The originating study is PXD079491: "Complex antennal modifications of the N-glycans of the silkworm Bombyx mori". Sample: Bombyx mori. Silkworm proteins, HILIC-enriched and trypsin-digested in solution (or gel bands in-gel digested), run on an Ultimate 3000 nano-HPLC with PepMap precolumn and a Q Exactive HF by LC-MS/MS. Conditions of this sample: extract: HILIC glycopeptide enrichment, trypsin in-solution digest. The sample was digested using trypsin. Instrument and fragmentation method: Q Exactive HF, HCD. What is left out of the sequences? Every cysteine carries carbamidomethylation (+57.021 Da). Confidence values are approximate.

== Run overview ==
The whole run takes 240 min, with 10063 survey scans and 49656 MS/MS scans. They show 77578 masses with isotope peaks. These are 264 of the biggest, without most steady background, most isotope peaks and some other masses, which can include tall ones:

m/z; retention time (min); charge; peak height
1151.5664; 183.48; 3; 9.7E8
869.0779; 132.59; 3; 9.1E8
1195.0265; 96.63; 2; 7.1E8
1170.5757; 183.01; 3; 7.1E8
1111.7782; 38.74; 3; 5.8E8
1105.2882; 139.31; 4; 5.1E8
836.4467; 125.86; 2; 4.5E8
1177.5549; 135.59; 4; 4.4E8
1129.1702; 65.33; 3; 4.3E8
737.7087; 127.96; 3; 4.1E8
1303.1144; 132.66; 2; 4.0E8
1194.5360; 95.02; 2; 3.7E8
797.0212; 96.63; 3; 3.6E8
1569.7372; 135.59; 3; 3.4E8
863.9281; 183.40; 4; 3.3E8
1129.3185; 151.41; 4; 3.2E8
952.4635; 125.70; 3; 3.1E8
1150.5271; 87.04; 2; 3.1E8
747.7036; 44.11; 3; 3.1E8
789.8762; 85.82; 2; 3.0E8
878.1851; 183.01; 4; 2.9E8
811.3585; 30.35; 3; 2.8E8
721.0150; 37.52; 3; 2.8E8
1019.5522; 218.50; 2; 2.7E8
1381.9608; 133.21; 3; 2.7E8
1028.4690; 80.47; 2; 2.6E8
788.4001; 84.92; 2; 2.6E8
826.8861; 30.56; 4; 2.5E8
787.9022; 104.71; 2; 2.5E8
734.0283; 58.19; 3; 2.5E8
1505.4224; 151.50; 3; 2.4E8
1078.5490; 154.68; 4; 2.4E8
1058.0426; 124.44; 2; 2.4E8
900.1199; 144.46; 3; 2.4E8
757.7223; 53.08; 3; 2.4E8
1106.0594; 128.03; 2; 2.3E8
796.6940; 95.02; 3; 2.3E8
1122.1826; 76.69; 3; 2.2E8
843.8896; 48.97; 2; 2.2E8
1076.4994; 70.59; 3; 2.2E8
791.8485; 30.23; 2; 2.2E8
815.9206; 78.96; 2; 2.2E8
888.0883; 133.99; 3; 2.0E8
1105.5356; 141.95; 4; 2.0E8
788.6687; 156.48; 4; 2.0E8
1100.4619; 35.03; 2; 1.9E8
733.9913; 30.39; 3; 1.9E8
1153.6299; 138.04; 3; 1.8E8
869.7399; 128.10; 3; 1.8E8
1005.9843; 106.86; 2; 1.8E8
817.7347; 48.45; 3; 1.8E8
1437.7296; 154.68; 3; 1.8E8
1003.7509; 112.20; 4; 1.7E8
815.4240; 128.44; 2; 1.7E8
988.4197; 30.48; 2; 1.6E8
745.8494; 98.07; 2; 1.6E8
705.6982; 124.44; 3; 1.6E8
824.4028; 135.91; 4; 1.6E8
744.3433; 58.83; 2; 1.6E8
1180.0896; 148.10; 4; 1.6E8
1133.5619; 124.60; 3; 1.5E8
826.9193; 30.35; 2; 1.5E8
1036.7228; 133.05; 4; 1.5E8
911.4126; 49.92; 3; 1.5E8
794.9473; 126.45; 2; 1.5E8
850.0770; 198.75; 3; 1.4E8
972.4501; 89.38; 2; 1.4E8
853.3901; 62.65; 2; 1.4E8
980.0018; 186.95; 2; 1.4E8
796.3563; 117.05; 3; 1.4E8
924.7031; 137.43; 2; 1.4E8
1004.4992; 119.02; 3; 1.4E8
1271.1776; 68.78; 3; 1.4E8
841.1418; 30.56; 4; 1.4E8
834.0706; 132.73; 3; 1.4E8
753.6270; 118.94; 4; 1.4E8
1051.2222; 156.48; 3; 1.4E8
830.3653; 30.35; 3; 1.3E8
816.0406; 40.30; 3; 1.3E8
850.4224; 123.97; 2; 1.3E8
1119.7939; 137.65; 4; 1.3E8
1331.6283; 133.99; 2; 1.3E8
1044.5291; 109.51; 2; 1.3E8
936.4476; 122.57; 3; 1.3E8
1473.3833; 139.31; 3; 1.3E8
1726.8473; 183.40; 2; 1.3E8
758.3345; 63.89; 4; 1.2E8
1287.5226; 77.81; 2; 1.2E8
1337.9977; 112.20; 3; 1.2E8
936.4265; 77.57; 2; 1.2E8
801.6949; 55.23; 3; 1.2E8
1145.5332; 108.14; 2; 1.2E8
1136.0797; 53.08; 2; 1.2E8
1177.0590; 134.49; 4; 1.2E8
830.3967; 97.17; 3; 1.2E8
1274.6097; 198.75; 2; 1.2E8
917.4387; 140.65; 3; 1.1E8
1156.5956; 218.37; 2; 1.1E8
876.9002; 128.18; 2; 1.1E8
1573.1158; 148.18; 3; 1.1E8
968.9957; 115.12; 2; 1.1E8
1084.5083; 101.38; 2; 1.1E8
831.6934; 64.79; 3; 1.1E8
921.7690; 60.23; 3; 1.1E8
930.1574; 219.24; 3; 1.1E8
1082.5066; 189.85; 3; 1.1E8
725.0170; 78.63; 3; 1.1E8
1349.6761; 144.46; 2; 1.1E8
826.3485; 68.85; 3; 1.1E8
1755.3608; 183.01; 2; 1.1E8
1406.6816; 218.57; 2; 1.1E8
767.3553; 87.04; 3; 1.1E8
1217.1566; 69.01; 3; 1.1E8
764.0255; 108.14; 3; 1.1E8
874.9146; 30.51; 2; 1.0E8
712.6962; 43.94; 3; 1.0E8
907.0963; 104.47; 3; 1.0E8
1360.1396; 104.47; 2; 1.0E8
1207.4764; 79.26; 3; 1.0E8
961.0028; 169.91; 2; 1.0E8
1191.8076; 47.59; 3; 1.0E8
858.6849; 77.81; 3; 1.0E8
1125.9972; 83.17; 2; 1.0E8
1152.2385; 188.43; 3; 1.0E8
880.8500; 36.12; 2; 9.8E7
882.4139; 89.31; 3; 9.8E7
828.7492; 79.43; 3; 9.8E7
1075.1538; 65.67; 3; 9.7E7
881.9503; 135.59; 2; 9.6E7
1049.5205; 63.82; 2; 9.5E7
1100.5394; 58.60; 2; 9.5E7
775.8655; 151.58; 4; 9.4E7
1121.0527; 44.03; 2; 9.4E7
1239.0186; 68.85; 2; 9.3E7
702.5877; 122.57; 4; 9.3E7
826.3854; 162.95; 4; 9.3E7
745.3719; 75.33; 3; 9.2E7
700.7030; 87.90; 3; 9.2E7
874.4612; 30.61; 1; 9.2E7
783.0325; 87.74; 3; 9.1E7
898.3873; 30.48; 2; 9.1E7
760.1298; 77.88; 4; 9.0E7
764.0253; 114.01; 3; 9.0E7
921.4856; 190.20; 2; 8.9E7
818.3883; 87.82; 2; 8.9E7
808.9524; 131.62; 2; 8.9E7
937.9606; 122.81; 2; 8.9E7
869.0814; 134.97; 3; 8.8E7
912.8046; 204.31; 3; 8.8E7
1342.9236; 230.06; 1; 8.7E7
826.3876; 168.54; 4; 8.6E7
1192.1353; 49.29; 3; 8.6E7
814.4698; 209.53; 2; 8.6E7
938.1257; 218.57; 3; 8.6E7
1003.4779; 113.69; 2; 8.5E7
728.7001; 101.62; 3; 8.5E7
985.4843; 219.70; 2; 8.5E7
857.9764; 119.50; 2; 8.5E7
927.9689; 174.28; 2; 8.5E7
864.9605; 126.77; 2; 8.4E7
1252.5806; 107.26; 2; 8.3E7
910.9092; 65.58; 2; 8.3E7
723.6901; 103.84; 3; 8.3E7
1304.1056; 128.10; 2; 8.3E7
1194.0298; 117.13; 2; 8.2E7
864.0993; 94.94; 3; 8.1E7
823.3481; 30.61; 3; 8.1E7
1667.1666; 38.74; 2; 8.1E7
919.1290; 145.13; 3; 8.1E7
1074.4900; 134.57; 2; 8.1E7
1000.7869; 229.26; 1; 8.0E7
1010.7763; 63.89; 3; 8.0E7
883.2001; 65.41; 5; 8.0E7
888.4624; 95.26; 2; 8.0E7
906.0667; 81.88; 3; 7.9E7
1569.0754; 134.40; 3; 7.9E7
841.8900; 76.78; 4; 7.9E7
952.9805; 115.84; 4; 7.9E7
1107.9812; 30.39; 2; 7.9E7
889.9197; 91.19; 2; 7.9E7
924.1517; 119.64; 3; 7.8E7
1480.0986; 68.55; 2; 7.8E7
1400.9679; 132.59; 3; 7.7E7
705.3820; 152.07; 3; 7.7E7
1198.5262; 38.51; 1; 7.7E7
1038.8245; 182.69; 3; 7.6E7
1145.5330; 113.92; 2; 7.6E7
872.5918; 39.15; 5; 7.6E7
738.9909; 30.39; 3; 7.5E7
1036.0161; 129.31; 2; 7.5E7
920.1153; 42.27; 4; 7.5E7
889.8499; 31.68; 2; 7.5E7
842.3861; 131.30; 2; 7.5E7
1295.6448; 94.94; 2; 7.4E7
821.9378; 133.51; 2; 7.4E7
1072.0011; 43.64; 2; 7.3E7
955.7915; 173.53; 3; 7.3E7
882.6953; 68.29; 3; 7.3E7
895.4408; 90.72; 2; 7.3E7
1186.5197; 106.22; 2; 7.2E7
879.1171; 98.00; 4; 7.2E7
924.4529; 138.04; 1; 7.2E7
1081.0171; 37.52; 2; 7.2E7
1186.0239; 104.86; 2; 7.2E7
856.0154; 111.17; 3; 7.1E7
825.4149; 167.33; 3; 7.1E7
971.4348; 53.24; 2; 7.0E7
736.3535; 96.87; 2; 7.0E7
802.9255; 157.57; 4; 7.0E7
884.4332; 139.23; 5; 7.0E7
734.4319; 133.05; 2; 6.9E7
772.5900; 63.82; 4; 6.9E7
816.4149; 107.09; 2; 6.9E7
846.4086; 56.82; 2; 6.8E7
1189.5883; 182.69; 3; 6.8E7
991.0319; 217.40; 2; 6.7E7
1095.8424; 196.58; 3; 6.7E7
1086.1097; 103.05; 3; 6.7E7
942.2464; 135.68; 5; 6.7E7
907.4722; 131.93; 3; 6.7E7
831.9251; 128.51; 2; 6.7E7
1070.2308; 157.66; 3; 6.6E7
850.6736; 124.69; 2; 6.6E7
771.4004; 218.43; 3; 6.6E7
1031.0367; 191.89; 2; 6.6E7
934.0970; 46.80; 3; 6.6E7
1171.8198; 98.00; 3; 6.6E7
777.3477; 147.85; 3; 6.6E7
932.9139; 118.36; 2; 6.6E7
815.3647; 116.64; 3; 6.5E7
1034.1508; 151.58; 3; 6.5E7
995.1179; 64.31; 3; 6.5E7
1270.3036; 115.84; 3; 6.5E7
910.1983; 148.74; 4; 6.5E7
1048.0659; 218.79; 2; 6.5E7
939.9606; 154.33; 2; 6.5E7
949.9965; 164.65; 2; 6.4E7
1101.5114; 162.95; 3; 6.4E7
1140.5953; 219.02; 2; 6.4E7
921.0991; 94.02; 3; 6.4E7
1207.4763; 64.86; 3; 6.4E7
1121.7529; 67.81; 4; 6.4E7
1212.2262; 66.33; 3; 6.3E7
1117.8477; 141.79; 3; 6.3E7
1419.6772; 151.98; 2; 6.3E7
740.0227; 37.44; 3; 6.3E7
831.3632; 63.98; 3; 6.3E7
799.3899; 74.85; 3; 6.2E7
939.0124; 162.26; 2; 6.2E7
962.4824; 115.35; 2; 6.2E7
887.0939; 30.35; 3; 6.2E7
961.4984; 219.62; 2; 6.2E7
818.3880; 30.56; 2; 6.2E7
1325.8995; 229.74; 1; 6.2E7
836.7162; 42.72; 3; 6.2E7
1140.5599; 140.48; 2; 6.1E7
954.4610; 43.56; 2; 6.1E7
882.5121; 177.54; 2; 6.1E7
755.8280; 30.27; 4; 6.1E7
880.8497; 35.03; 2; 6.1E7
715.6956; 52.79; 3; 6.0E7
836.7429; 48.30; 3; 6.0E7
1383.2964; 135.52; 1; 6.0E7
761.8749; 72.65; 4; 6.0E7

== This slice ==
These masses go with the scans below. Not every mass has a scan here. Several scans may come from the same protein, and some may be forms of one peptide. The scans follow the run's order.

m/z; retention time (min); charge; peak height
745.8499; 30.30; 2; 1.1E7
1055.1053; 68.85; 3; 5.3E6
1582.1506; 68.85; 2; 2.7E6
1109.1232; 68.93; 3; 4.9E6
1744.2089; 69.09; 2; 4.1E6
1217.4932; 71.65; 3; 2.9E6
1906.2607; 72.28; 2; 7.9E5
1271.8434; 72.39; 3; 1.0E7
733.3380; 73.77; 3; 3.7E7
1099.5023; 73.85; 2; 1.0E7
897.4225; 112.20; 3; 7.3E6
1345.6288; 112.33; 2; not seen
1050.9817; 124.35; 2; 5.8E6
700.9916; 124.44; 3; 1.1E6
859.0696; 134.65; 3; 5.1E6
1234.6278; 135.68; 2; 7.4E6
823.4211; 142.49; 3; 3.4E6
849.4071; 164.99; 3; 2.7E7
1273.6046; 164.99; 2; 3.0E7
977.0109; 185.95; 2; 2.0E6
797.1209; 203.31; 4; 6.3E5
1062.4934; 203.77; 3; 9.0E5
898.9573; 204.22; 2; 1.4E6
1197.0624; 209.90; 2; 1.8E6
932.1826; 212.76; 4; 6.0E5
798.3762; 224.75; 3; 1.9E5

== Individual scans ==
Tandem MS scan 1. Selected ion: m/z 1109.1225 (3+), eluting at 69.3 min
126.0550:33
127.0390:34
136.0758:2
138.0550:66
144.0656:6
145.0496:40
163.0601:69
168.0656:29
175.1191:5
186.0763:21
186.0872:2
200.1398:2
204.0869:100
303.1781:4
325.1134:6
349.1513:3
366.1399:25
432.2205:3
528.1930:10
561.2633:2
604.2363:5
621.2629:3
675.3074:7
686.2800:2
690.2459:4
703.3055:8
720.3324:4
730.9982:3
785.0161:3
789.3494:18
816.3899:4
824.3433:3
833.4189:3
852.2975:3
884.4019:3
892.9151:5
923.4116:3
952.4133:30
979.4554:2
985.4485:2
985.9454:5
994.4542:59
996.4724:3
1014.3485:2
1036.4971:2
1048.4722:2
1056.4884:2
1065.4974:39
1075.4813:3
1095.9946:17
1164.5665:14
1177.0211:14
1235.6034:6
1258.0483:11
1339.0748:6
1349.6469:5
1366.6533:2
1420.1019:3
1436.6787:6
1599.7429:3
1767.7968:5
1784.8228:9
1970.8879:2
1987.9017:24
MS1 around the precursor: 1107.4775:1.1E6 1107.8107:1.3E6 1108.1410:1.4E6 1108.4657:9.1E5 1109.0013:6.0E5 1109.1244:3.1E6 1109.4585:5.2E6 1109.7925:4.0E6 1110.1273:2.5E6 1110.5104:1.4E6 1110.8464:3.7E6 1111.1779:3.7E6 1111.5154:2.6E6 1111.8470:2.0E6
Proposed sequence: AN(HexNAc2Hex7)YSNAVLYNNEEQR [0.90]
Assignments: 136.08 (immonium Y), 138.06 (oxonium HexNAc fragment), 144.07 (oxonium HexNAc fragment), 168.07 (oxonium HexNAc-2H2O), 175.12 (y1), 186.08 (oxonium HexNAc-H2O), 186.09 (b2), 204.09 (oxonium HexNAc), 303.18 (y2), 349.15 (b3), 366.14 (oxonium HexHexNAc), 432.22 (y3), 528.19 (oxonium Hex2HexNAc), 561.26 (y4), 604.24 (b6-NH3), 621.26 (b6), 675.31 (y5), 703.31 (b7-NH3), 720.33 (b7), 731.00 (Y2+++), 785.02 (Y3+++), 789.35 (y6), 816.39 (b8-NH3), 833.42 (b8), 892.92 (Y0++), 952.41 (y7), 979.46 (b9-NH3), 994.45 (Y1++), 996.47 (b9), 1048.47 (y8-NH3), 1065.50 (y8), 1095.99 (Y2++), 1164.57 (y9), 1177.02 (Y3++), 1235.60 (y10), 1258.05 (Y4++), 1339.07 (Y5++), 1349.65 (y11), 1436.68 (y12), 1599.74 (y13), 1784.82 (Y0), 1987.90 (Y1)

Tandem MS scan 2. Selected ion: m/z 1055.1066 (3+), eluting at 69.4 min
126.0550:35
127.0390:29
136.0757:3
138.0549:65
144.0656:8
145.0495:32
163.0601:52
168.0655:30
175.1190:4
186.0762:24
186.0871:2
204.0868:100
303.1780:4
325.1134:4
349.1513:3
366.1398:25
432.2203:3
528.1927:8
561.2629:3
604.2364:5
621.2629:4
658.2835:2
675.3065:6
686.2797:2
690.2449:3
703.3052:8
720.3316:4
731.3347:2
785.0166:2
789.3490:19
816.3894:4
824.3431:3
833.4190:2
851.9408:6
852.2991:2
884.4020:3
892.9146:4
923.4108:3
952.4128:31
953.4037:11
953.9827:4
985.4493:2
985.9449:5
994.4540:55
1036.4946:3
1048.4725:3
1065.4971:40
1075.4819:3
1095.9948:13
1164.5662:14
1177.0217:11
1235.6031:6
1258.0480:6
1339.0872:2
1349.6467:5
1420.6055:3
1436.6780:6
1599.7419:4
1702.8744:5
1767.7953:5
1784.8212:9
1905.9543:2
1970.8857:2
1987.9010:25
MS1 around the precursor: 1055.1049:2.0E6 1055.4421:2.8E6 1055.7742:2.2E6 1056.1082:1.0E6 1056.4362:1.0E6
Proposed sequence: AN(HexNAc2Hex6)YSNAVLYNNEEQR [0.90]
Assignments: 136.08 (immonium Y), 138.05 (oxonium HexNAc fragment), 144.07 (oxonium HexNAc fragment), 168.07 (oxonium HexNAc-2H2O), 175.12 (y1), 186.08 (oxonium HexNAc-H2O), 186.09 (b2), 204.09 (oxonium HexNAc), 303.18 (y2), 349.15 (b3), 366.14 (oxonium HexHexNAc), 432.22 (y3), 528.19 (oxonium Hex2HexNAc), 561.26 (y4), 604.24 (b6-NH3), 621.26 (b6), 658.28 (y5-NH3), 675.31 (y5), 703.31 (b7-NH3), 720.33 (b7), 785.02 (Y3+++), 789.35 (y6), 816.39 (b8-NH3), 833.42 (b8), 892.91 (Y0++), 952.41 (y7), 994.45 (Y1++), 1048.47 (y8-NH3), 1065.50 (y8), 1095.99 (Y2++), 1164.57 (y9), 1177.02 (Y3++), 1235.60 (y10), 1258.05 (Y4++), 1349.65 (y11), 1436.68 (y12), 1599.74 (y13), 1784.82 (Y0), 1987.90 (Y1)

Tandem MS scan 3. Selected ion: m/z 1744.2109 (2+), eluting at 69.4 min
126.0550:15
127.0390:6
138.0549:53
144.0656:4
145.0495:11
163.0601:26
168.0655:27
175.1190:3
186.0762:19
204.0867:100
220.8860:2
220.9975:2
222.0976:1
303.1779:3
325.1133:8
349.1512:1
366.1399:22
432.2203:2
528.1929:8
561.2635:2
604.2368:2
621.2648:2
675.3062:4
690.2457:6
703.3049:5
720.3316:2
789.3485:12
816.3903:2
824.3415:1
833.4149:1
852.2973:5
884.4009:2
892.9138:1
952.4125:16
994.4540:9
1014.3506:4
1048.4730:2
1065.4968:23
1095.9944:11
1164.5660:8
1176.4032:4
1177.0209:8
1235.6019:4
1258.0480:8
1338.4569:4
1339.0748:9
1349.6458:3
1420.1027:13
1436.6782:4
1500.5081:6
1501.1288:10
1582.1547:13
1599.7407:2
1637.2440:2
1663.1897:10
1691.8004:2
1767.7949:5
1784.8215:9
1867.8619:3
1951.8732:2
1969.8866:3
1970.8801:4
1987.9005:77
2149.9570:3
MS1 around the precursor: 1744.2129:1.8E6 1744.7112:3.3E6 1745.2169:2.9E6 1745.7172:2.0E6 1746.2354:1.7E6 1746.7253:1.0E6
Proposed sequence: AN(HexNAc2Hex8)YSNAVLYNNEEQR [0.90]
Assignments: 138.05 (oxonium HexNAc fragment), 144.07 (oxonium HexNAc fragment), 168.07 (oxonium HexNAc-2H2O), 175.12 (y1), 186.08 (oxonium HexNAc-H2O), 204.09 (oxonium HexNAc), 303.18 (y2), 349.15 (b3), 366.14 (oxonium HexHexNAc), 432.22 (y3), 528.19 (oxonium Hex2HexNAc), 561.26 (y4), 604.24 (b6-NH3), 621.26 (b6), 675.31 (y5), 703.30 (b7-NH3), 720.33 (b7), 789.35 (y6), 816.39 (b8-NH3), 833.41 (b8), 892.91 (Y0++), 952.41 (y7), 994.45 (Y1++), 1048.47 (y8-NH3), 1065.50 (y8), 1095.99 (Y2++), 1164.57 (y9), 1177.02 (Y3++), 1235.60 (y10), 1258.05 (Y4++), 1339.07 (Y5++), 1349.65 (y11), 1436.68 (y12), 1599.74 (y13), 1784.82 (Y0), 1987.90 (Y1)

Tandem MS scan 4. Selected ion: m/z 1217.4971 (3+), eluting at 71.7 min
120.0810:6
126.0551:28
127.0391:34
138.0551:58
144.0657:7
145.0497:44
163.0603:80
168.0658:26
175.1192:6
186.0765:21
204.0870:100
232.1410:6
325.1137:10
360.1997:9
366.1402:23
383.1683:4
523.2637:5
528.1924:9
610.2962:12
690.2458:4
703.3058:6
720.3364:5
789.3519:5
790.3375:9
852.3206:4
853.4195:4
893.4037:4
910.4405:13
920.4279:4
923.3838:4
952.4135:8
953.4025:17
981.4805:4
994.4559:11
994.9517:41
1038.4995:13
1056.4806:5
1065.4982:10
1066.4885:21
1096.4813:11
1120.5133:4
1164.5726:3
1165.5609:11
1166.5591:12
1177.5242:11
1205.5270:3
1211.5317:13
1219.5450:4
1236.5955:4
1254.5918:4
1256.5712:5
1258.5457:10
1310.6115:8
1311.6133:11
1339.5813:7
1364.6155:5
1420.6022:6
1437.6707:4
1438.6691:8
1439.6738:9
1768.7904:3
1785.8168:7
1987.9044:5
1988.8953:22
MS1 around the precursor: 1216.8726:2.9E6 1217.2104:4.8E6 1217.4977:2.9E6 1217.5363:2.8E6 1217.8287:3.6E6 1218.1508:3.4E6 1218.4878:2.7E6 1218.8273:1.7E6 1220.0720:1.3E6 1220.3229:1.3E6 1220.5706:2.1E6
Proposed sequence: unassigned

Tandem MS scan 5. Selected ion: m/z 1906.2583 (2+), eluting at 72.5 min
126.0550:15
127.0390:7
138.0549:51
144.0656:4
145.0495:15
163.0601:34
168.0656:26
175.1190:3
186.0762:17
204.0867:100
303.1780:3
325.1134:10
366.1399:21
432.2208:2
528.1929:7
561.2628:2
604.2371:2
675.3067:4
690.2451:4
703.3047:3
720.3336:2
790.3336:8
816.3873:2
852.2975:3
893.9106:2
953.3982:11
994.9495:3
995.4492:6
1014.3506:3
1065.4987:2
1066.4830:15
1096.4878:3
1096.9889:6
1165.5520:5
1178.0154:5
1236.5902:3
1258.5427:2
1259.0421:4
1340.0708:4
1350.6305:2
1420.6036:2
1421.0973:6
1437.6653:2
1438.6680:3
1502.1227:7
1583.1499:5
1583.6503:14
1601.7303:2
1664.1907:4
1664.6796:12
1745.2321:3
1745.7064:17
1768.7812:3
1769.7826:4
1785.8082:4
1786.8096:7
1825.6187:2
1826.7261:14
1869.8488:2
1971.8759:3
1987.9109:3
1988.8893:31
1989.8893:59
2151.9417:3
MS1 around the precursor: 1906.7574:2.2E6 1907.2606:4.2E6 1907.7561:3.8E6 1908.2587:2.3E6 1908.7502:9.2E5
Proposed sequence: unassigned

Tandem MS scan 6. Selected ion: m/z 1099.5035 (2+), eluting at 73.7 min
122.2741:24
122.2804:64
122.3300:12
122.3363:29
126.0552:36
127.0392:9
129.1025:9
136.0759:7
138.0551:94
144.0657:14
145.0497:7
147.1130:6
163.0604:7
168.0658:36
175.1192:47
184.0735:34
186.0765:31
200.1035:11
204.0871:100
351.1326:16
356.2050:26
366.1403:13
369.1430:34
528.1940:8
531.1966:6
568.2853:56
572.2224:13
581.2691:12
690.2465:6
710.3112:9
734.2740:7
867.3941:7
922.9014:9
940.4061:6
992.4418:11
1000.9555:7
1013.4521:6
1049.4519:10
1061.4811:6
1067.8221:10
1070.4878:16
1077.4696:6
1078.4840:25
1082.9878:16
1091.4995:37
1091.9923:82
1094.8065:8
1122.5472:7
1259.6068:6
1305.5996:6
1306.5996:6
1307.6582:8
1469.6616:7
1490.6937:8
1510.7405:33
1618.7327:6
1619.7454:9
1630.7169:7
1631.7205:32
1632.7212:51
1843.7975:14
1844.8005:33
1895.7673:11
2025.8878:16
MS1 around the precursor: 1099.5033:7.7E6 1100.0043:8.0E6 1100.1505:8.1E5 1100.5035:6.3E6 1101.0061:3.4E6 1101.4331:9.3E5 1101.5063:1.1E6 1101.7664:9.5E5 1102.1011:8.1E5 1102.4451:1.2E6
Proposed sequence: AQRPDYYNLHTEENYER [0.90]
Assignments: 136.08 (immonium Y), 175.12 (y1), 200.10 (b2), 356.21 (b3), 568.29 (b5), 581.27 (y4), 710.31 (y5), 940.41 (y7), 1077.47 (y8), 1630.72 (y12)

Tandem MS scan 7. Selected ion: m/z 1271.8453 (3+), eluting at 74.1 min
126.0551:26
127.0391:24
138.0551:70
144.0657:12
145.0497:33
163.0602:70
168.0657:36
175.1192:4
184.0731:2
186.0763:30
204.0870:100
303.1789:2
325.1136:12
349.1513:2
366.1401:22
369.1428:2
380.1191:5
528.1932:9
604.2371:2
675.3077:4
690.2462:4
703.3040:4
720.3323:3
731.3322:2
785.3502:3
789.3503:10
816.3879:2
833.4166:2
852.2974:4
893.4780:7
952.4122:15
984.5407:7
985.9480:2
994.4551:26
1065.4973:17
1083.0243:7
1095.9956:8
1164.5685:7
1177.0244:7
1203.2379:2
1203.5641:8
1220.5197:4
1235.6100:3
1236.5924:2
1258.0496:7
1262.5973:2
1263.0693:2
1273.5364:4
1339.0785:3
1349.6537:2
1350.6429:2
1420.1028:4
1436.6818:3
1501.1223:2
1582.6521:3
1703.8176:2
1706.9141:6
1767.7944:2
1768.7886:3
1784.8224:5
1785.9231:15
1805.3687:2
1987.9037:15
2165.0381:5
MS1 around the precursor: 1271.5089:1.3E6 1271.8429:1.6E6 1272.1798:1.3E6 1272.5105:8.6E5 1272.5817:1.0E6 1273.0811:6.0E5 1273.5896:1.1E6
Proposed sequence: ANYSNAVLYNNEEQR carrying about 2027 Da of N-glycan of unsettled composition, taking the precursor as the M+2 isotope peak [0.90]
Assignments: 138.06 (oxonium HexNAc fragment), 144.07 (oxonium HexNAc fragment), 168.07 (oxonium HexNAc-2H2O), 175.12 (y1), 186.08 (oxonium HexNAc-H2O), 204.09 (oxonium HexNAc), 303.18 (y2), 349.15 (b3), 366.14 (oxonium HexHexNAc), 528.19 (oxonium Hex2HexNAc), 604.24 (b6-NH3), 675.31 (y5), 703.30 (b7-NH3), 720.33 (b7), 789.35 (y6), 816.39 (b8-NH3), 833.42 (b8), 952.41 (y7), 994.46 (Y1++), 1065.50 (y8), 1096.00 (Y2++), 1164.57 (y9), 1177.02 (Y3++), 1235.61 (y10), 1258.05 (Y4++), 1339.08 (Y5++), 1349.65 (y11), 1436.68 (y12), 1784.82 (Y0), 1987.90 (Y1)

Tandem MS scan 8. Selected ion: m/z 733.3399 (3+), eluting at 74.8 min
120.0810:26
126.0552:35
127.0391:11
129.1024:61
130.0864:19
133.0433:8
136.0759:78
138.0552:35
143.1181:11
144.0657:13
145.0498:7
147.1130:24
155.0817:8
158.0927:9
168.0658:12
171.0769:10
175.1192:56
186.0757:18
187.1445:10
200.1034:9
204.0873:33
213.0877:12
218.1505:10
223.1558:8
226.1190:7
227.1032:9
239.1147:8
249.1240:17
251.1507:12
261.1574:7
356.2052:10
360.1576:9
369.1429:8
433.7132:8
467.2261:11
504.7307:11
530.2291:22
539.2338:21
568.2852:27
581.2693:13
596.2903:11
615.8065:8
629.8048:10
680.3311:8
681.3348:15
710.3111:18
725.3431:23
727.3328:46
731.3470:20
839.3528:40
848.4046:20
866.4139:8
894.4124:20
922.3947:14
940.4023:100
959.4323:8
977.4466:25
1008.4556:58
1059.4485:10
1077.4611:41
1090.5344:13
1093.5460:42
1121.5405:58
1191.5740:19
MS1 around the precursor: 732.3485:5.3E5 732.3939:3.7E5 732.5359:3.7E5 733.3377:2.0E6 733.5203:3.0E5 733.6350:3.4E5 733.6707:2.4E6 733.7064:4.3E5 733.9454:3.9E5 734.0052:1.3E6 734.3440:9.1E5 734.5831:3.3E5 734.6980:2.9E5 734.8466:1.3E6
The same neutral mass as scan 6, at another charge. Recurring here: that scan's b2, b3, b5, y1, y4, y5, y7 and y8.
Proposed sequence: AQRPDYYNLHTEENYER [0.99]
Assignments: 136.08 (immonium Y), 158.09 (y1-NH3), 175.12 (y1), 200.10 (b2), 213.09 (internal PD), 223.16 (internal LH-CO), 239.11 (internal HT), 251.15 (internal LH), 356.21 (b3), 467.23 (y3), 504.73 (b8++), 530.23 (y8-H2O++), 539.23 (y8++), 568.29 (b5), 581.27 (y4), 629.80 (b10++), 680.33 (b11++), 710.31 (y5), 727.33 (precursor-H2O+++), 731.35 (b6), 839.35 (y6), 866.41 (a7), 894.41 (b7), 922.39 (y7-H2O), 940.40 (y7), 1008.46 (b8), 1059.45 (y8-H2O), 1077.46 (y8), 1093.55 (a9), 1121.54 (b9)

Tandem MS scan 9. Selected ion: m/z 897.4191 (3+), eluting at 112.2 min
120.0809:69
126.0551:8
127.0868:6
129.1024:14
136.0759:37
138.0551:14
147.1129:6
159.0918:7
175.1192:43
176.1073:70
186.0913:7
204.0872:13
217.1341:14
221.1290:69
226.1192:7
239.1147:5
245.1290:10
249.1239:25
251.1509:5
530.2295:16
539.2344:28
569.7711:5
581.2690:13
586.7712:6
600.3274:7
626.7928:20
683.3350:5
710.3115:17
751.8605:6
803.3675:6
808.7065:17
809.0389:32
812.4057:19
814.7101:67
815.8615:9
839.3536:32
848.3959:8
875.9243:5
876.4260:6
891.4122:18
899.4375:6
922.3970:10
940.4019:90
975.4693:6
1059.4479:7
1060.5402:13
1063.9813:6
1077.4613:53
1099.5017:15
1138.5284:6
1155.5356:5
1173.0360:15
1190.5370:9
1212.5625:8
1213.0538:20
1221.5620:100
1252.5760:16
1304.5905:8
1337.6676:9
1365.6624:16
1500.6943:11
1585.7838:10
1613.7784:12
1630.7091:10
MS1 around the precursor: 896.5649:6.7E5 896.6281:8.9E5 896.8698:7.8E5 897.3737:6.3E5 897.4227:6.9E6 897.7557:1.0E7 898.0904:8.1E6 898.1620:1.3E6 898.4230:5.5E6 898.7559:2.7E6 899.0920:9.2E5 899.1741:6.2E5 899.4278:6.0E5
Compared with scan 8, the neutral mass is about 492.24 Da heavier. Recurring here: that scan's y1, y4, y5, y6, y7, y8 and y8++. Moved by the same mass, divided by the ion's charge: that scan's b8 to 1500.69 (b12 here), b9 to 1613.78 (b13 here), b10++ to 875.92 (b14++ here).
Proposed sequence: FTPFAQRPDYYNLHTEENYER [0.99]
Assignments: 120.08 (immonium F), 136.08 (immonium Y), 175.12 (y1), 217.13 (internal PF-CO), 221.13 (a2), 239.11 (internal HT), 245.13 (internal PF), 249.12 (b2), 251.15 (internal LH), 530.23 (y8-H2O++), 539.23 (y8++), 581.27 (y4), 586.77 (y9-H2O++), 600.33 (internal PFAQR), 710.31 (y5), 814.71 (y19+++), 815.86 (y12++), 839.35 (y6), 848.40 (y20+++), 875.92 (b14++), 876.43 (b14++ iso1), 891.41 (precursor-H2O+++), 922.40 (y7-H2O), 940.40 (y7), 1059.45 (y8-H2O), 1063.98 (y16++), 1077.46 (y8), 1099.50 (y17++), 1173.04 (y18++), 1190.54 (y9), 1212.56 (y19-H2O++), 1213.05 (y19-NH3++), 1221.56 (y19++), 1304.59 (y10), 1500.69 (b12), 1585.78 (a13), 1613.78 (b13), 1630.71 (y12)

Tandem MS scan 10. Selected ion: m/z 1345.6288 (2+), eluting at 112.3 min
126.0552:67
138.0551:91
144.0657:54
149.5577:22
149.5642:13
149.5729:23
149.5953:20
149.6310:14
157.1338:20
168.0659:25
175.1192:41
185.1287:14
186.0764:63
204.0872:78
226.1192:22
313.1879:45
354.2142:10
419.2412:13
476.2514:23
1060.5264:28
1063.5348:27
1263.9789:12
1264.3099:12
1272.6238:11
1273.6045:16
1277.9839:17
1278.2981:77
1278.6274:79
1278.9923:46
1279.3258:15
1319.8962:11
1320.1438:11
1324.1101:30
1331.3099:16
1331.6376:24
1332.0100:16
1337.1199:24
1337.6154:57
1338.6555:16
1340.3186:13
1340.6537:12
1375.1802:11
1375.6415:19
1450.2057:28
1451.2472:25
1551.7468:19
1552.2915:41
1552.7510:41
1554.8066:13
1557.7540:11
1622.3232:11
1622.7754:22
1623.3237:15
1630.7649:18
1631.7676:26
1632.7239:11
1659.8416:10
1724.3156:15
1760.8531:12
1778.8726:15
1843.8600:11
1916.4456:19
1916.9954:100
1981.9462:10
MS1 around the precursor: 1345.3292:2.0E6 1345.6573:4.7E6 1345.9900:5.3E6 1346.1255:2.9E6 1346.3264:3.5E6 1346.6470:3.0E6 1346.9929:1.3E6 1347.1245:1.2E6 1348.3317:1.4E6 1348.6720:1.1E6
Proposed sequence: FTPFAQRPDYYNLHTEENYER [0.60] / SKPEMMYEHRQCLNHRFSSPR [0.10] / anything else [0.30]
Different peptides fit this precursor.
Assignments for the leading candidate: 175.12 (y1), 1060.53 (b9), 1337.12 (precursor-NH3++), 1337.62 (precursor-NH3++ iso1)

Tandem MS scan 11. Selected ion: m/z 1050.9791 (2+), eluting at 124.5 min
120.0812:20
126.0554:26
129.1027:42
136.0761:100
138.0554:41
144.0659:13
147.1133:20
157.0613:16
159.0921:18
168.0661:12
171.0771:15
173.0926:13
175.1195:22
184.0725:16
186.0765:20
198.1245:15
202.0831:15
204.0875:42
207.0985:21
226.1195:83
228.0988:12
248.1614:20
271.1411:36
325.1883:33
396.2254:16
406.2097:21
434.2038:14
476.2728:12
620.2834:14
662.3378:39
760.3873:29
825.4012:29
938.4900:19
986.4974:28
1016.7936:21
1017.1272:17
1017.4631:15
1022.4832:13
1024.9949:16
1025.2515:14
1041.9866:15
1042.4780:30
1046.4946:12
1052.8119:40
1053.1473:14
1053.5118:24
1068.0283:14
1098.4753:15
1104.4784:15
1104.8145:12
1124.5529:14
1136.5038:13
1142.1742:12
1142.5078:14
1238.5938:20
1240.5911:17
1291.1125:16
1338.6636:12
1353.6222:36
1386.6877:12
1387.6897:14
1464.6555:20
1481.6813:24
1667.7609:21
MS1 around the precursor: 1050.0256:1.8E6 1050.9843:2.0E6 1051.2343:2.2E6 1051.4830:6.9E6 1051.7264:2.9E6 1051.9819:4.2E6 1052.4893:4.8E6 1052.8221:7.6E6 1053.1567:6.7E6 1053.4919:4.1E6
Proposed sequence: VGNYWQDNADLYGEEVTK [0.99]
Assignments: 129.10 (a2), 136.08 (immonium Y), 147.11 (y1), 159.09 (immonium W), 248.16 (y2), 271.14 (b3), 406.21 (a4), 434.20 (b4), 476.27 (y4), 620.28 (b5), 662.34 (y6), 825.40 (y7), 938.49 (y8), 1041.99 (precursor-H2O++), 1042.48 (precursor-NH3++), 1053.51 (y9), 1124.55 (y10), 1238.59 (y11), 1353.62 (y12), 1464.66 (y13-NH3), 1481.68 (y13), 1667.76 (y14)

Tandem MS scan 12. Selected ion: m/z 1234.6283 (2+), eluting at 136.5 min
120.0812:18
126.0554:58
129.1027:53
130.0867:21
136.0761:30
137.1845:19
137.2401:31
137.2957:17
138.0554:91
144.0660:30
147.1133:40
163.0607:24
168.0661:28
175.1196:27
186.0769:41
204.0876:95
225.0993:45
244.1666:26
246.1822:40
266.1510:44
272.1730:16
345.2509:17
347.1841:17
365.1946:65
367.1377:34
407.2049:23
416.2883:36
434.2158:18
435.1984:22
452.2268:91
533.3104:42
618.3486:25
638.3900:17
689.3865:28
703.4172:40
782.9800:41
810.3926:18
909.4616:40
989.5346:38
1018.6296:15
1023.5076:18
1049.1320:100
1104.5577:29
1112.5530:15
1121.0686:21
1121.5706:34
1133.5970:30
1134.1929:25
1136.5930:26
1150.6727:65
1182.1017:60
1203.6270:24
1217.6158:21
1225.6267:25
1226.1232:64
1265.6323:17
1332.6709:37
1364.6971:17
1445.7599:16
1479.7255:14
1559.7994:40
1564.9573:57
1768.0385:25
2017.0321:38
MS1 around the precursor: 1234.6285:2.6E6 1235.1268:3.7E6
Proposed sequence: LNHSPFNVNIEVDSNVASDAVVK [0.99]
Assignments: 120.08 (immonium F), 129.10 (y1-H2O), 130.09 (y1-NH3), 147.11 (y1), 225.10 (internal HS), 246.18 (y2), 345.25 (y3), 347.18 (b3-H2O), 365.19 (b3), 416.29 (y4), 434.22 (b4-H2O), 435.20 (b4-NH3), 452.23 (b4), 618.35 (y6), 689.39 (y7), 810.39 (b7), 909.46 (b8), 989.53 (y10), 1023.51 (b9), 1104.56 (y11), 1112.55 (y21-NH3++), 1121.07 (y21++), 1121.57 (y21++ iso1), 1136.59 (b10), 1203.63 (y12), 1225.63 (precursor-H2O++), 1226.12 (precursor-NH3++), 1265.63 (b11), 1332.67 (y13), 1364.70 (b12), 1445.76 (y14), 1479.73 (b13), 1559.80 (y15), 2017.03 (y19)

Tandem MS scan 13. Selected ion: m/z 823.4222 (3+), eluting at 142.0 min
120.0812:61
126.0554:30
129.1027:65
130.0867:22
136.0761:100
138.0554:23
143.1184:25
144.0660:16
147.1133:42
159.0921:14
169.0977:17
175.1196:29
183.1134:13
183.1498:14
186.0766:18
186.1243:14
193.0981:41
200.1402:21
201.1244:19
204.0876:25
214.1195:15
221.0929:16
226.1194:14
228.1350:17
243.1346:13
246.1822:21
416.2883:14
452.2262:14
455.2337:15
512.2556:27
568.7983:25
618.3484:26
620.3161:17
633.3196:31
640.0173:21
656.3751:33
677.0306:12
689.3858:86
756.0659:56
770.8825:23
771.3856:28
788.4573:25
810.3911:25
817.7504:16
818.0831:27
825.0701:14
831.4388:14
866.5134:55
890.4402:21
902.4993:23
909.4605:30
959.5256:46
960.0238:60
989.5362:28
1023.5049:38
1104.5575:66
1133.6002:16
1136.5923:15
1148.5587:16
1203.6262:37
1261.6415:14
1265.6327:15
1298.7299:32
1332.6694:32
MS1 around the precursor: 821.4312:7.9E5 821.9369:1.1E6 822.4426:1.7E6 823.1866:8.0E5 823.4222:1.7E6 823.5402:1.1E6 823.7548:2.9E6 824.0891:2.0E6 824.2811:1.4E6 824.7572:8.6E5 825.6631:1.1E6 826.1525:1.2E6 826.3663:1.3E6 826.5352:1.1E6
Same neutral mass as scan 12, at another charge, but 6 min later. Shared peaks include that scan's y2, y4, y6, y7, y10, y11, y12 and y13.
Proposed sequence: LNHSPFNVNIEVDSNVASDAVVK [0.99]
Assignments: 120.08 (immonium F), 129.10 (y1-H2O), 130.09 (y1-NH3), 147.11 (y1), 186.12 (internal NV-CO), 200.14 (a2), 214.12 (internal NV), 228.14 (b2), 243.13 (internal IE), 246.18 (y2), 416.29 (y4), 452.23 (b4), 455.23 (b8++), 512.26 (b9++), 568.80 (b10++), 618.35 (y6), 633.32 (b11++), 689.39 (y7), 788.46 (y8), 810.39 (b7), 817.75 (precursor-NH3+++), 818.08 (precursor-NH3+++ iso1), 890.44 (b16++), 902.50 (y9), 909.46 (b8), 989.54 (y10), 1023.50 (b9), 1104.56 (y11), 1136.59 (b10), 1203.63 (y12), 1265.63 (b11), 1332.67 (y13)

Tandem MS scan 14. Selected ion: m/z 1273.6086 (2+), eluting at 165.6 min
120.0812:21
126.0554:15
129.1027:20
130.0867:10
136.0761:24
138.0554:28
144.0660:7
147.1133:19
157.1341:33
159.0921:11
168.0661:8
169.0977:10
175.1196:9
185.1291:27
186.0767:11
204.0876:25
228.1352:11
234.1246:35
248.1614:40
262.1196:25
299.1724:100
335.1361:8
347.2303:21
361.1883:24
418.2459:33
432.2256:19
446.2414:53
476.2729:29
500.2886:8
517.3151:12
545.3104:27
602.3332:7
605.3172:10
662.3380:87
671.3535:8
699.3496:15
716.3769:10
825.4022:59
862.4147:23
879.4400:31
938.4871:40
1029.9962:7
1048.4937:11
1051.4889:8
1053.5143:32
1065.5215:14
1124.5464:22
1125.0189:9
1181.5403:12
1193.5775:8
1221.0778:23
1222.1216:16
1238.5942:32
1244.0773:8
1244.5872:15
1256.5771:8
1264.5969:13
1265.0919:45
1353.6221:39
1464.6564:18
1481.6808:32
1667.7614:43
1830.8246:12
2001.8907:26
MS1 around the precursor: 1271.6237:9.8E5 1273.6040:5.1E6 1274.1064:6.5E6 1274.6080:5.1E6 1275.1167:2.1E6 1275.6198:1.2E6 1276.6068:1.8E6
Relative to scan 11, this peptide measures about 445.26 Da heavier. Shared peaks include that scan's y7, y8, y9, y10, y11, y12, y13 and y14. Shifted by that mass: scan 11's b5 to 1065.52 (b9 here).
Proposed sequence: AINFVGNYWQDNADLYGEEVTK [0.99]
Assignments: 120.08 (immonium F), 129.10 (y1-H2O), 130.09 (y1-NH3), 136.08 (immonium Y), 147.11 (y1), 157.13 (a2), 159.09 (immonium W), 185.13 (b2), 228.14 (internal IN), 234.12 (internal NF-CO), 248.16 (y2), 262.12 (internal NF), 299.17 (b3), 335.14 (internal GNY), 347.23 (y3), 361.19 (internal NFV), 418.25 (a4), 446.24 (b4), 476.27 (y4), 517.32 (a5), 545.31 (b5), 602.33 (b6), 605.32 (y5), 662.34 (y6), 699.35 (b7-NH3), 716.38 (b7), 825.40 (y7), 862.41 (b8-NH3), 879.44 (b8), 938.49 (y8), 1048.49 (b9-NH3), 1053.51 (y9), 1065.52 (b9), 1124.55 (y10), 1181.54 (y20++), 1193.58 (b10), 1238.59 (y11), 1264.60 (precursor-H2O++), 1265.09 (precursor-NH3++), 1353.62 (y12), 1464.66 (y13-NH3), 1481.68 (y13), 1667.76 (y14), 1830.82 (y15), 2001.89 (y17)

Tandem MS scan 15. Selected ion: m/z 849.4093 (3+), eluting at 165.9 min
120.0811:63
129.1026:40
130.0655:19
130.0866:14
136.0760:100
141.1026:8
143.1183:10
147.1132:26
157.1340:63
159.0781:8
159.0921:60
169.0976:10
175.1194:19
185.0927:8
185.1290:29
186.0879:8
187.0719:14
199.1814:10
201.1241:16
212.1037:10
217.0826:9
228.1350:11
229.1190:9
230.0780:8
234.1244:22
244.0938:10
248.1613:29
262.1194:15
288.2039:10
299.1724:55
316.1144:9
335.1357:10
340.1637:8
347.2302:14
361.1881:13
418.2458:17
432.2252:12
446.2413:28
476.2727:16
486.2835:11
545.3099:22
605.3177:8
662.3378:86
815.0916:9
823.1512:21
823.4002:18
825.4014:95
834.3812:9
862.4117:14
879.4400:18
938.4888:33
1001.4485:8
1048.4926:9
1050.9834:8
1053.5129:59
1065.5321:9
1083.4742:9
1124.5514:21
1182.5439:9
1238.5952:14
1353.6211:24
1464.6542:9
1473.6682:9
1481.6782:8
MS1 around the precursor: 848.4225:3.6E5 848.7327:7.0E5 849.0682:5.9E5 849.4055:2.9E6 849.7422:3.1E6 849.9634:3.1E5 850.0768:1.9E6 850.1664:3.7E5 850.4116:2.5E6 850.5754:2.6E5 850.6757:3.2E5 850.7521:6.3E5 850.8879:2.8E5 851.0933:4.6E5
The same neutral mass as scan 14, at another charge and at about the same time. The peaks in common include scan 14's y6, y7, y8, y9, y10, y11, y12 and y13.
Proposed sequence: AINFVGNYWQDNADLYGEEVTK [0.99]
Assignments: 120.08 (immonium F), 129.10 (y1-H2O), 130.09 (y1-NH3), 136.08 (immonium Y), 147.11 (y1), 157.13 (a2), 159.08 (internal AD-CO), 159.09 (immonium W), 185.13 (b2), 186.09 (internal NA), 187.07 (internal AD), 201.12 (internal VT), 228.14 (internal IN), 229.12 (internal DL), 230.08 (internal DN), 234.12 (internal NF-CO), 244.09 (internal QD), 248.16 (y2), 262.12 (internal NF), 299.17 (b3), 316.11 (internal GEE), 335.14 (internal GNY), 347.23 (y3), 361.19 (internal NFV), 418.25 (a4), 446.24 (b4), 476.27 (y4), 545.31 (b5), 605.32 (y5), 662.34 (y6), 825.40 (y7), 834.38 (y14++), 862.41 (b8-NH3), 879.44 (b8), 938.49 (y8), 1001.45 (y17++), 1048.49 (b9-NH3), 1050.98 (y18++), 1053.51 (y9), 1124.55 (y10), 1238.60 (y11), 1353.62 (y12), 1464.65 (y13-NH3), 1481.68 (y13)

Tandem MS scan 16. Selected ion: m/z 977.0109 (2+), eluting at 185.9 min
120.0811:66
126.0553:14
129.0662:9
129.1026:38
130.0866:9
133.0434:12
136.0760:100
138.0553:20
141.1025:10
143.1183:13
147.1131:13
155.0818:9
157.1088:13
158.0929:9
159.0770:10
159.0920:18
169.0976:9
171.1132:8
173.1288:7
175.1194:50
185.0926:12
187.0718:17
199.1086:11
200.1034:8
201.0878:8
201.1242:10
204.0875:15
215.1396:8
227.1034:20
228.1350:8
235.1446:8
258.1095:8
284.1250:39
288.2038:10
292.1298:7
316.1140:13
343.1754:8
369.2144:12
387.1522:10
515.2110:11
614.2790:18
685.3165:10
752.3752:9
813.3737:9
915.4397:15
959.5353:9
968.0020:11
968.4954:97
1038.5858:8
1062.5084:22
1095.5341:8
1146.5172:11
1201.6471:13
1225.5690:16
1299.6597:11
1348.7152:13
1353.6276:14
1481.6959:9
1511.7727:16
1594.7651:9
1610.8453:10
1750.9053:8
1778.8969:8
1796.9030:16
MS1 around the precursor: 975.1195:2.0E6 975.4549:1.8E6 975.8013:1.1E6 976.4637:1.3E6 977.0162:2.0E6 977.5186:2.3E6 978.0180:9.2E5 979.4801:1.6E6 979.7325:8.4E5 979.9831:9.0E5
Proposed sequence: RGEVYFYFYQQLLAR [0.99]
Assignments: 120.08 (immonium F), 136.08 (immonium Y), 157.11 (y1-H2O), 158.09 (y1-NH3), 159.08 (internal GE-CO), 175.12 (y1), 187.07 (internal GE), 292.13 (internal YQ), 343.18 (b3), 752.38 (b6), 915.44 (b7), 968.00 (precursor-H2O++), 968.50 (precursor-NH3++), 1038.59 (y8), 1062.51 (b8), 1201.65 (y9), 1225.57 (b9), 1348.72 (y10), 1353.63 (b10), 1481.70 (b11), 1511.77 (y11), 1594.77 (b12), 1610.85 (y12), 1750.91 (a14), 1778.90 (b14), 1796.90 (y14)

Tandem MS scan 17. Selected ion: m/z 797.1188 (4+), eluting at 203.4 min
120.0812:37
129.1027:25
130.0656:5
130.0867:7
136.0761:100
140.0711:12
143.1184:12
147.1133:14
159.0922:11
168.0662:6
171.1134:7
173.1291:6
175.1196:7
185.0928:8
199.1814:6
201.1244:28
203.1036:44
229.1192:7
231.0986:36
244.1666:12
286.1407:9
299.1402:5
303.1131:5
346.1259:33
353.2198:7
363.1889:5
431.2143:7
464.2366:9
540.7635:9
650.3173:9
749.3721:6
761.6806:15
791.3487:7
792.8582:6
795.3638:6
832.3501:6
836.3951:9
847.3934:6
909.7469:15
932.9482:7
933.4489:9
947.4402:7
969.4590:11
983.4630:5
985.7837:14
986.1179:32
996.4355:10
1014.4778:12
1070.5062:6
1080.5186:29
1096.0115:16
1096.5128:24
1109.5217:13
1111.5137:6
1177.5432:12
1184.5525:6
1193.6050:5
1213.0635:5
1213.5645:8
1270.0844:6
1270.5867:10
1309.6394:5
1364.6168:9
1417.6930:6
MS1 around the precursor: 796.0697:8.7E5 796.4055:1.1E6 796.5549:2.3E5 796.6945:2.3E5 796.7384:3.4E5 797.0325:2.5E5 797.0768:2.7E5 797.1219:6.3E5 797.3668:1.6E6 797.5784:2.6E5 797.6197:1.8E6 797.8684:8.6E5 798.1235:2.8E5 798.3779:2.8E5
Proposed sequence: TEDIGMNAYYYYFHSHLPFWWTSEK [0.99]
Assignments: 120.08 (immonium F), 129.10 (y1-H2O), 130.09 (y1-NH3), 136.08 (immonium Y), 143.12 (internal IG-CO), 147.11 (y1), 159.09 (immonium W), 171.11 (internal IG), 201.12 (internal DI-CO), 203.10 (a2), 229.12 (internal DI), 231.10 (b2), 286.14 (internal DIG), 303.11 (internal GMN), 346.13 (b3), 363.19 (y3), 464.24 (y4), 540.76 (y8++), 650.32 (y5), 792.86 (precursor-NH3++++), 832.35 (b8), 836.40 (y6), 909.75 (y21+++), 932.95 (y14++), 933.45 (y14++ iso1), 947.44 (y22+++), 983.46 (y7), 985.78 (y23+++), 986.12 (y23+++ iso1), 1014.48 (y15++), 1080.52 (y8), 1096.01 (y16++), 1096.51 (y16++ iso1), 1177.54 (y17++), 1193.61 (y9), 1213.06 (y18++), 1213.56 (y18++ iso1), 1270.08 (y19++), 1270.59 (y19++ iso1), 1417.69 (y11)

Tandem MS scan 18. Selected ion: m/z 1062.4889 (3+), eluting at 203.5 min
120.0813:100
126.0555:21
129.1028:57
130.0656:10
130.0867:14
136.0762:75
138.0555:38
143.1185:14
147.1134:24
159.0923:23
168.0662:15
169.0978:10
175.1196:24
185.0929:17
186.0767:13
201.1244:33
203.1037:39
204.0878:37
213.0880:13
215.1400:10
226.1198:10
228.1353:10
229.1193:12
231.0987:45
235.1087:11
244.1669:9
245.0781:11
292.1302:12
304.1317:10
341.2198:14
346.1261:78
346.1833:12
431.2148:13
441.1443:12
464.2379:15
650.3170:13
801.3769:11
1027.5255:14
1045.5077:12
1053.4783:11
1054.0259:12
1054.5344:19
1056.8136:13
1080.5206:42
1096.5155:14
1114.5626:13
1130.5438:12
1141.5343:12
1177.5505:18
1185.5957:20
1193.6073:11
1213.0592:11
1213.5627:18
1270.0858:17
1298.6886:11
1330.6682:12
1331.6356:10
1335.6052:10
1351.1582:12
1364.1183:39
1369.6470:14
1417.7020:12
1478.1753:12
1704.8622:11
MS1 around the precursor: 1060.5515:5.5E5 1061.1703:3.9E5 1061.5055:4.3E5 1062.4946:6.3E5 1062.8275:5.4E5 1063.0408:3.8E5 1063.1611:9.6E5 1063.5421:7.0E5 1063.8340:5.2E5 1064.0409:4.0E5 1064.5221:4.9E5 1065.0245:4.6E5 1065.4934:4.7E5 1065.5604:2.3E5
Same neutral mass as scan 17, at another charge and at about the same time. The peaks in common include that scan's y4, y5, y8, y9, y11, y17++, y18++ and y19++.
Proposed sequence: TEDIGMNAYYYYFHSHLPFWWTSEK [0.99]
Assignments: 120.08 (immonium F), 129.10 (y1-H2O), 130.09 (y1-NH3), 136.08 (immonium Y), 147.11 (y1), 159.09 (immonium W), 201.12 (internal DI-CO), 203.10 (a2), 213.09 (b2-H2O), 229.12 (internal DI), 231.10 (b2), 235.11 (internal AY), 245.08 (internal ED), 346.13 (b3), 464.24 (y4), 650.32 (y5), 1056.81 (precursor-NH3+++), 1080.52 (y8), 1177.55 (y17++), 1193.61 (y9), 1213.06 (y18++), 1213.56 (y18++ iso1), 1270.09 (y19++), 1330.67 (y10), 1335.61 (y20++), 1364.12 (y21++), 1417.70 (y11), 1478.18 (y23++)

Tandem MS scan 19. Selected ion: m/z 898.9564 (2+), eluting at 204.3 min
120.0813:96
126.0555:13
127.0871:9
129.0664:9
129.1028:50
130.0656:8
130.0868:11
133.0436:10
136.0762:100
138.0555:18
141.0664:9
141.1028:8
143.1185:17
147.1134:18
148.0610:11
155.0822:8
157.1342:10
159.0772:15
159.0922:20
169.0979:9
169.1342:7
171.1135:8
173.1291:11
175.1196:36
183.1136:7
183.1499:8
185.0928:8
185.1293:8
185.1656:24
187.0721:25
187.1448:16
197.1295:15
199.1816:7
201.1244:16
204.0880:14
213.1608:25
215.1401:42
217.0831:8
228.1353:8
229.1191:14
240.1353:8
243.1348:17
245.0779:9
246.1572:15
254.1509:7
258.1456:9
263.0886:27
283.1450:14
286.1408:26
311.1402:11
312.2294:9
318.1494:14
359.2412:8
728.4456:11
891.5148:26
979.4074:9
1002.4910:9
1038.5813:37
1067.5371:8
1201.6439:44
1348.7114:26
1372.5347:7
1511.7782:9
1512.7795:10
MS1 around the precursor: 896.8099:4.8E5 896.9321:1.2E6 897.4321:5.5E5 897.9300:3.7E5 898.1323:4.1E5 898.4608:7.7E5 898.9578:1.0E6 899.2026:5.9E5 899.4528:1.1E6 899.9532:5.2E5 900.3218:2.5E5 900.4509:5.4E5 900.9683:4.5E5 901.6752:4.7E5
Compared with scan 16, this peptide measures about 156.11 Da lighter. The peaks in common include that scan's y1, y8, y9, y10 and y11. Moved by the same mass: scan 16's b3 to 187.07 (b2 here).
Proposed sequence: GEVYFYFYQQLLAR [0.99]
Assignments: 120.08 (immonium F), 136.08 (immonium Y), 157.13 (internal LA-CO), 159.08 (a2), 175.12 (y1), 185.13 (internal LA), 187.07 (b2), 201.12 (internal EV-CO), 229.12 (internal EV), 246.16 (y2), 258.15 (a3), 283.15 (internal YF-CO), 286.14 (b3), 311.14 (internal YF), 359.24 (y3), 728.45 (y6), 891.51 (y7), 1038.58 (y8), 1201.64 (y9), 1348.71 (y10), 1511.78 (y11), 1512.78 (y11 iso1)

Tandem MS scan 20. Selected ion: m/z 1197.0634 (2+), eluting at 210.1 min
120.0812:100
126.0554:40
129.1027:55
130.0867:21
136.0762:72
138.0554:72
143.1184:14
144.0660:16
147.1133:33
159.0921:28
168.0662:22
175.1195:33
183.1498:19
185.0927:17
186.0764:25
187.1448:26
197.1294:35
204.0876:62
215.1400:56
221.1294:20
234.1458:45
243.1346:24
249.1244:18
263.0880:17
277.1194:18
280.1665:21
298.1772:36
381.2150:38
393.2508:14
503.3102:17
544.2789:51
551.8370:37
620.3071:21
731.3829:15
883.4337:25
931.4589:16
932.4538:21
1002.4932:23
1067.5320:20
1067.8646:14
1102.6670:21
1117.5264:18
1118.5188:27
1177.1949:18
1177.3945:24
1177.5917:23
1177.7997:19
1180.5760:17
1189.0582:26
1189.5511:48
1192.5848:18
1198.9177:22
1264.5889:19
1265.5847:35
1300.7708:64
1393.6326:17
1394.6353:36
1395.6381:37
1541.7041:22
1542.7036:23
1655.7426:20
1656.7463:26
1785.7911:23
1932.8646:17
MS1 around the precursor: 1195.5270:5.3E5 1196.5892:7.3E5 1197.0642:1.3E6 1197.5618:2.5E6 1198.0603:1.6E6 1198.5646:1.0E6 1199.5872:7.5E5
Proposed sequence: LTTFFENFEFDASNSVYFSK [0.99]
Assignments: 120.08 (immonium F), 129.10 (y1-H2O), 130.09 (y1-NH3), 136.08 (immonium Y), 147.11 (y1), 187.14 (a2), 197.13 (b2-H2O), 215.14 (b2), 234.15 (y2), 298.18 (b3-H2O), 381.22 (y3), 544.28 (y4), 931.46 (y8), 1002.49 (y9), 1117.53 (y10), 1264.59 (y11), 1393.63 (y12)

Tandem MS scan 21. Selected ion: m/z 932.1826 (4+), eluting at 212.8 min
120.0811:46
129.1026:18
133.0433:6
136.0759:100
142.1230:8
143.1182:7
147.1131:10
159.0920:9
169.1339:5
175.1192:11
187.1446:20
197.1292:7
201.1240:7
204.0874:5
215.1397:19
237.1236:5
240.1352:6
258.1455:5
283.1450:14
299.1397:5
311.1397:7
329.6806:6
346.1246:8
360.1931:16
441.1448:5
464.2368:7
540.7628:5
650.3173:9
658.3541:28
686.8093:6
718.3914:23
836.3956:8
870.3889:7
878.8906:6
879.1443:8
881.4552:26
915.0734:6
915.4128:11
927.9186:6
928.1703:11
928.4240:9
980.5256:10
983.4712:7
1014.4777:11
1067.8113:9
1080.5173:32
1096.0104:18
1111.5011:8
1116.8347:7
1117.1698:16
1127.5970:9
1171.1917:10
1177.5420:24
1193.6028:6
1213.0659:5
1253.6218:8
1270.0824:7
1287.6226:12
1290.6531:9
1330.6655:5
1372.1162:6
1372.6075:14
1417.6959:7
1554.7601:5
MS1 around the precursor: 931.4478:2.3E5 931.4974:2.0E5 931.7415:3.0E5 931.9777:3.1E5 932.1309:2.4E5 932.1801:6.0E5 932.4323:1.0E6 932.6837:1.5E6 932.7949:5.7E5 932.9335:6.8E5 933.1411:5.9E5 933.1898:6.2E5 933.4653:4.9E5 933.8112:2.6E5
Relative to scan 17, this peptide measures about 540.26 Da heavier. Shared peaks include that scan's y8++, y9, y11, y15++, y16++, y17++, y18++ and y19++. Shifted by that mass: that scan's b8 to 1372.61 (b12 here).
Proposed sequence: LTYFTEDIGM(ox)NAYYYYFHSHLPFWWTSEK [0.99]
Assignments: 120.08 (immonium F), 129.10 (y1-H2O), 136.08 (immonium Y), 147.11 (y1), 159.09 (immonium W), 187.14 (a2), 197.13 (b2-H2O), 215.14 (b2), 258.15 (y2-H2O), 283.15 (internal YF-CO), 311.14 (internal YF), 346.12 (internal TED), 360.19 (b3-H2O), 464.24 (y4), 540.76 (y8++), 650.32 (y5), 836.40 (y6), 870.39 (b7), 915.07 (b22+++), 915.41 (b22+++ iso1), 927.92 (precursor-NH3++++), 928.17 (precursor-NH3++++ iso1), 928.42 (precursor-NH3++++ iso2), 983.47 (b8), 1014.48 (y15++), 1067.81 (y25+++), 1080.52 (y8), 1096.01 (y16++), 1116.83 (y26+++), 1117.17 (y26+++ iso1), 1171.19 (y27+++), 1177.54 (y17++), 1193.60 (y9), 1213.07 (y18++), 1270.08 (y19++), 1330.67 (y10), 1372.12 (b22++), 1372.61 (b12), 1417.70 (y11), 1554.76 (y12)

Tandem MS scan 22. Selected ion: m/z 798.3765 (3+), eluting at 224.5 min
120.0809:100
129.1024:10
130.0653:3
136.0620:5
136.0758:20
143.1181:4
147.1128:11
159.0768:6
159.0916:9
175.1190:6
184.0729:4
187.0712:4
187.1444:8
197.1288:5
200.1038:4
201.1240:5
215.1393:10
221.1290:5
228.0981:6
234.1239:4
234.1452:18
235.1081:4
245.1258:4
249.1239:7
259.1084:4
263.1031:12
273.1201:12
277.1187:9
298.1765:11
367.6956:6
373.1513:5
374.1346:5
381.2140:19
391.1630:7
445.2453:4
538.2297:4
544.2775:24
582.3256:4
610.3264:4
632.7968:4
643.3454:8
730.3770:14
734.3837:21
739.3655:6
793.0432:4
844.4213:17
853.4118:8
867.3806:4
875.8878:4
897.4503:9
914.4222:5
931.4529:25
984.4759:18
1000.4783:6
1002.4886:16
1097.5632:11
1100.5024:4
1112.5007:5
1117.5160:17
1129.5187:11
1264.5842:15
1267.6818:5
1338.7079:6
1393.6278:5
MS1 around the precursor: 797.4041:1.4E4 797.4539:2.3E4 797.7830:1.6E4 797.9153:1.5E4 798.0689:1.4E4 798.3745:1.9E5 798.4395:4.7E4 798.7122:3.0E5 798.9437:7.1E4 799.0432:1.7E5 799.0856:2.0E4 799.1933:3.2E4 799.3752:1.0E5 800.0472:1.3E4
Same neutral mass as scan 20, in a different charge state, but 14 min later. The peaks in common include scan 20's y2, y3, y4, y8, y9, y10, y11 and y12.
Proposed sequence: LTTFFENFEFDASNSVYFSK [0.99]
Assignments: 120.08 (immonium F), 129.10 (y1-H2O), 136.08 (immonium Y), 147.11 (y1), 159.08 (internal AS), 187.07 (internal DA), 187.14 (a2), 197.13 (b2-H2O), 215.14 (b2), 221.13 (internal TF-CO), 234.15 (y2), 235.11 (internal FS), 249.12 (internal TF), 259.11 (internal FE-H2O), 263.10 (internal FD), 273.12 (internal ASN), 277.12 (internal FE), 298.18 (b3-H2O), 373.15 (internal FEN-H2O), 381.21 (y3), 391.16 (internal FEN), 445.25 (b4-H2O), 538.23 (internal FFEN), 544.28 (y4), 582.33 (a5), 610.33 (b5), 632.80 (y11++), 643.35 (y5), 730.38 (y6), 739.37 (b6), 844.42 (y7), 853.41 (b7), 914.42 (y8-NH3), 931.45 (y8), 984.48 (y9-H2O), 1000.48 (b8), 1002.49 (y9), 1112.50 (b9-NH3), 1117.52 (y10), 1129.52 (b9), 1264.58 (y11), 1393.63 (y12)

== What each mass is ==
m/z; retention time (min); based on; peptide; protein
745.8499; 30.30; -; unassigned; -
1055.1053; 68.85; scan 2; AN(HexNAc2Hex6)YSNAVLYNNEEQR; SP2
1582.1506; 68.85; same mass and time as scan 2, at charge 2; AN(HexNAc2Hex6)YSNAVLYNNEEQR; SP2
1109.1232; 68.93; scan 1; AN(HexNAc2Hex7)YSNAVLYNNEEQR; SP2
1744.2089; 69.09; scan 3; AN(HexNAc2Hex8)YSNAVLYNNEEQR; SP2
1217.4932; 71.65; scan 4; unassigned; -
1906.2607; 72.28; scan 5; unassigned; -
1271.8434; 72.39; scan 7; ANYSNAVLYNNEEQR with an N-glycan of about 2027 Da, composition not settled, taking the precursor as the M+2 isotope peak; SP2
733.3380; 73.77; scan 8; AQRPDYYNLHTEENYER; SP2
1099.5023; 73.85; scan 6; AQRPDYYNLHTEENYER; SP2
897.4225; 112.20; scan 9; FTPFAQRPDYYNLHTEENYER; SP2
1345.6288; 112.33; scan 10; FTPFAQRPDYYNLHTEENYER (uncertain); SP2, if the peptide is right
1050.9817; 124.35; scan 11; VGNYWQDNADLYGEEVTK; SP2
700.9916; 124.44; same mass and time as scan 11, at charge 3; VGNYWQDNADLYGEEVTK; SP2
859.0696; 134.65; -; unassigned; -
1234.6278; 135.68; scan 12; LNHSPFNVNIEVDSNVASDAVVK; SP2
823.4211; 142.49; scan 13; LNHSPFNVNIEVDSNVASDAVVK; SP2
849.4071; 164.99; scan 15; AINFVGNYWQDNADLYGEEVTK; SP2
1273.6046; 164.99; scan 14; AINFVGNYWQDNADLYGEEVTK; SP2
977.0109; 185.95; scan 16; RGEVYFYFYQQLLAR; SP2
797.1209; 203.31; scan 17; TEDIGMNAYYYYFHSHLPFWWTSEK; SP2
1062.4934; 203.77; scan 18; TEDIGMNAYYYYFHSHLPFWWTSEK; SP2
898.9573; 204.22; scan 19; GEVYFYFYQQLLAR; SP2
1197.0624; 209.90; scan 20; LTTFFENFEFDASNSVYFSK; SP2
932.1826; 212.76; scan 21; LTYFTEDIGM(ox)NAYYYYFHSHLPFWWTSEK; SP2
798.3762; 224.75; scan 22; LTTFFENFEFDASNSVYFSK; SP2

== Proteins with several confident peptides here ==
- Scans 1, 2, 3, 6, 7, 8, 9, 11, 12, 13, 14, 15, 16, 17, 18, 19, 20, 21 and 22: 11 peptides of Sex-specific storage-protein 2 (SP2, P20613). These scans cover residues 210-253, 261-275, 309-329, 363-384, 468-487 and 504-526 of its 704 residues. Scan 10 may belong here too.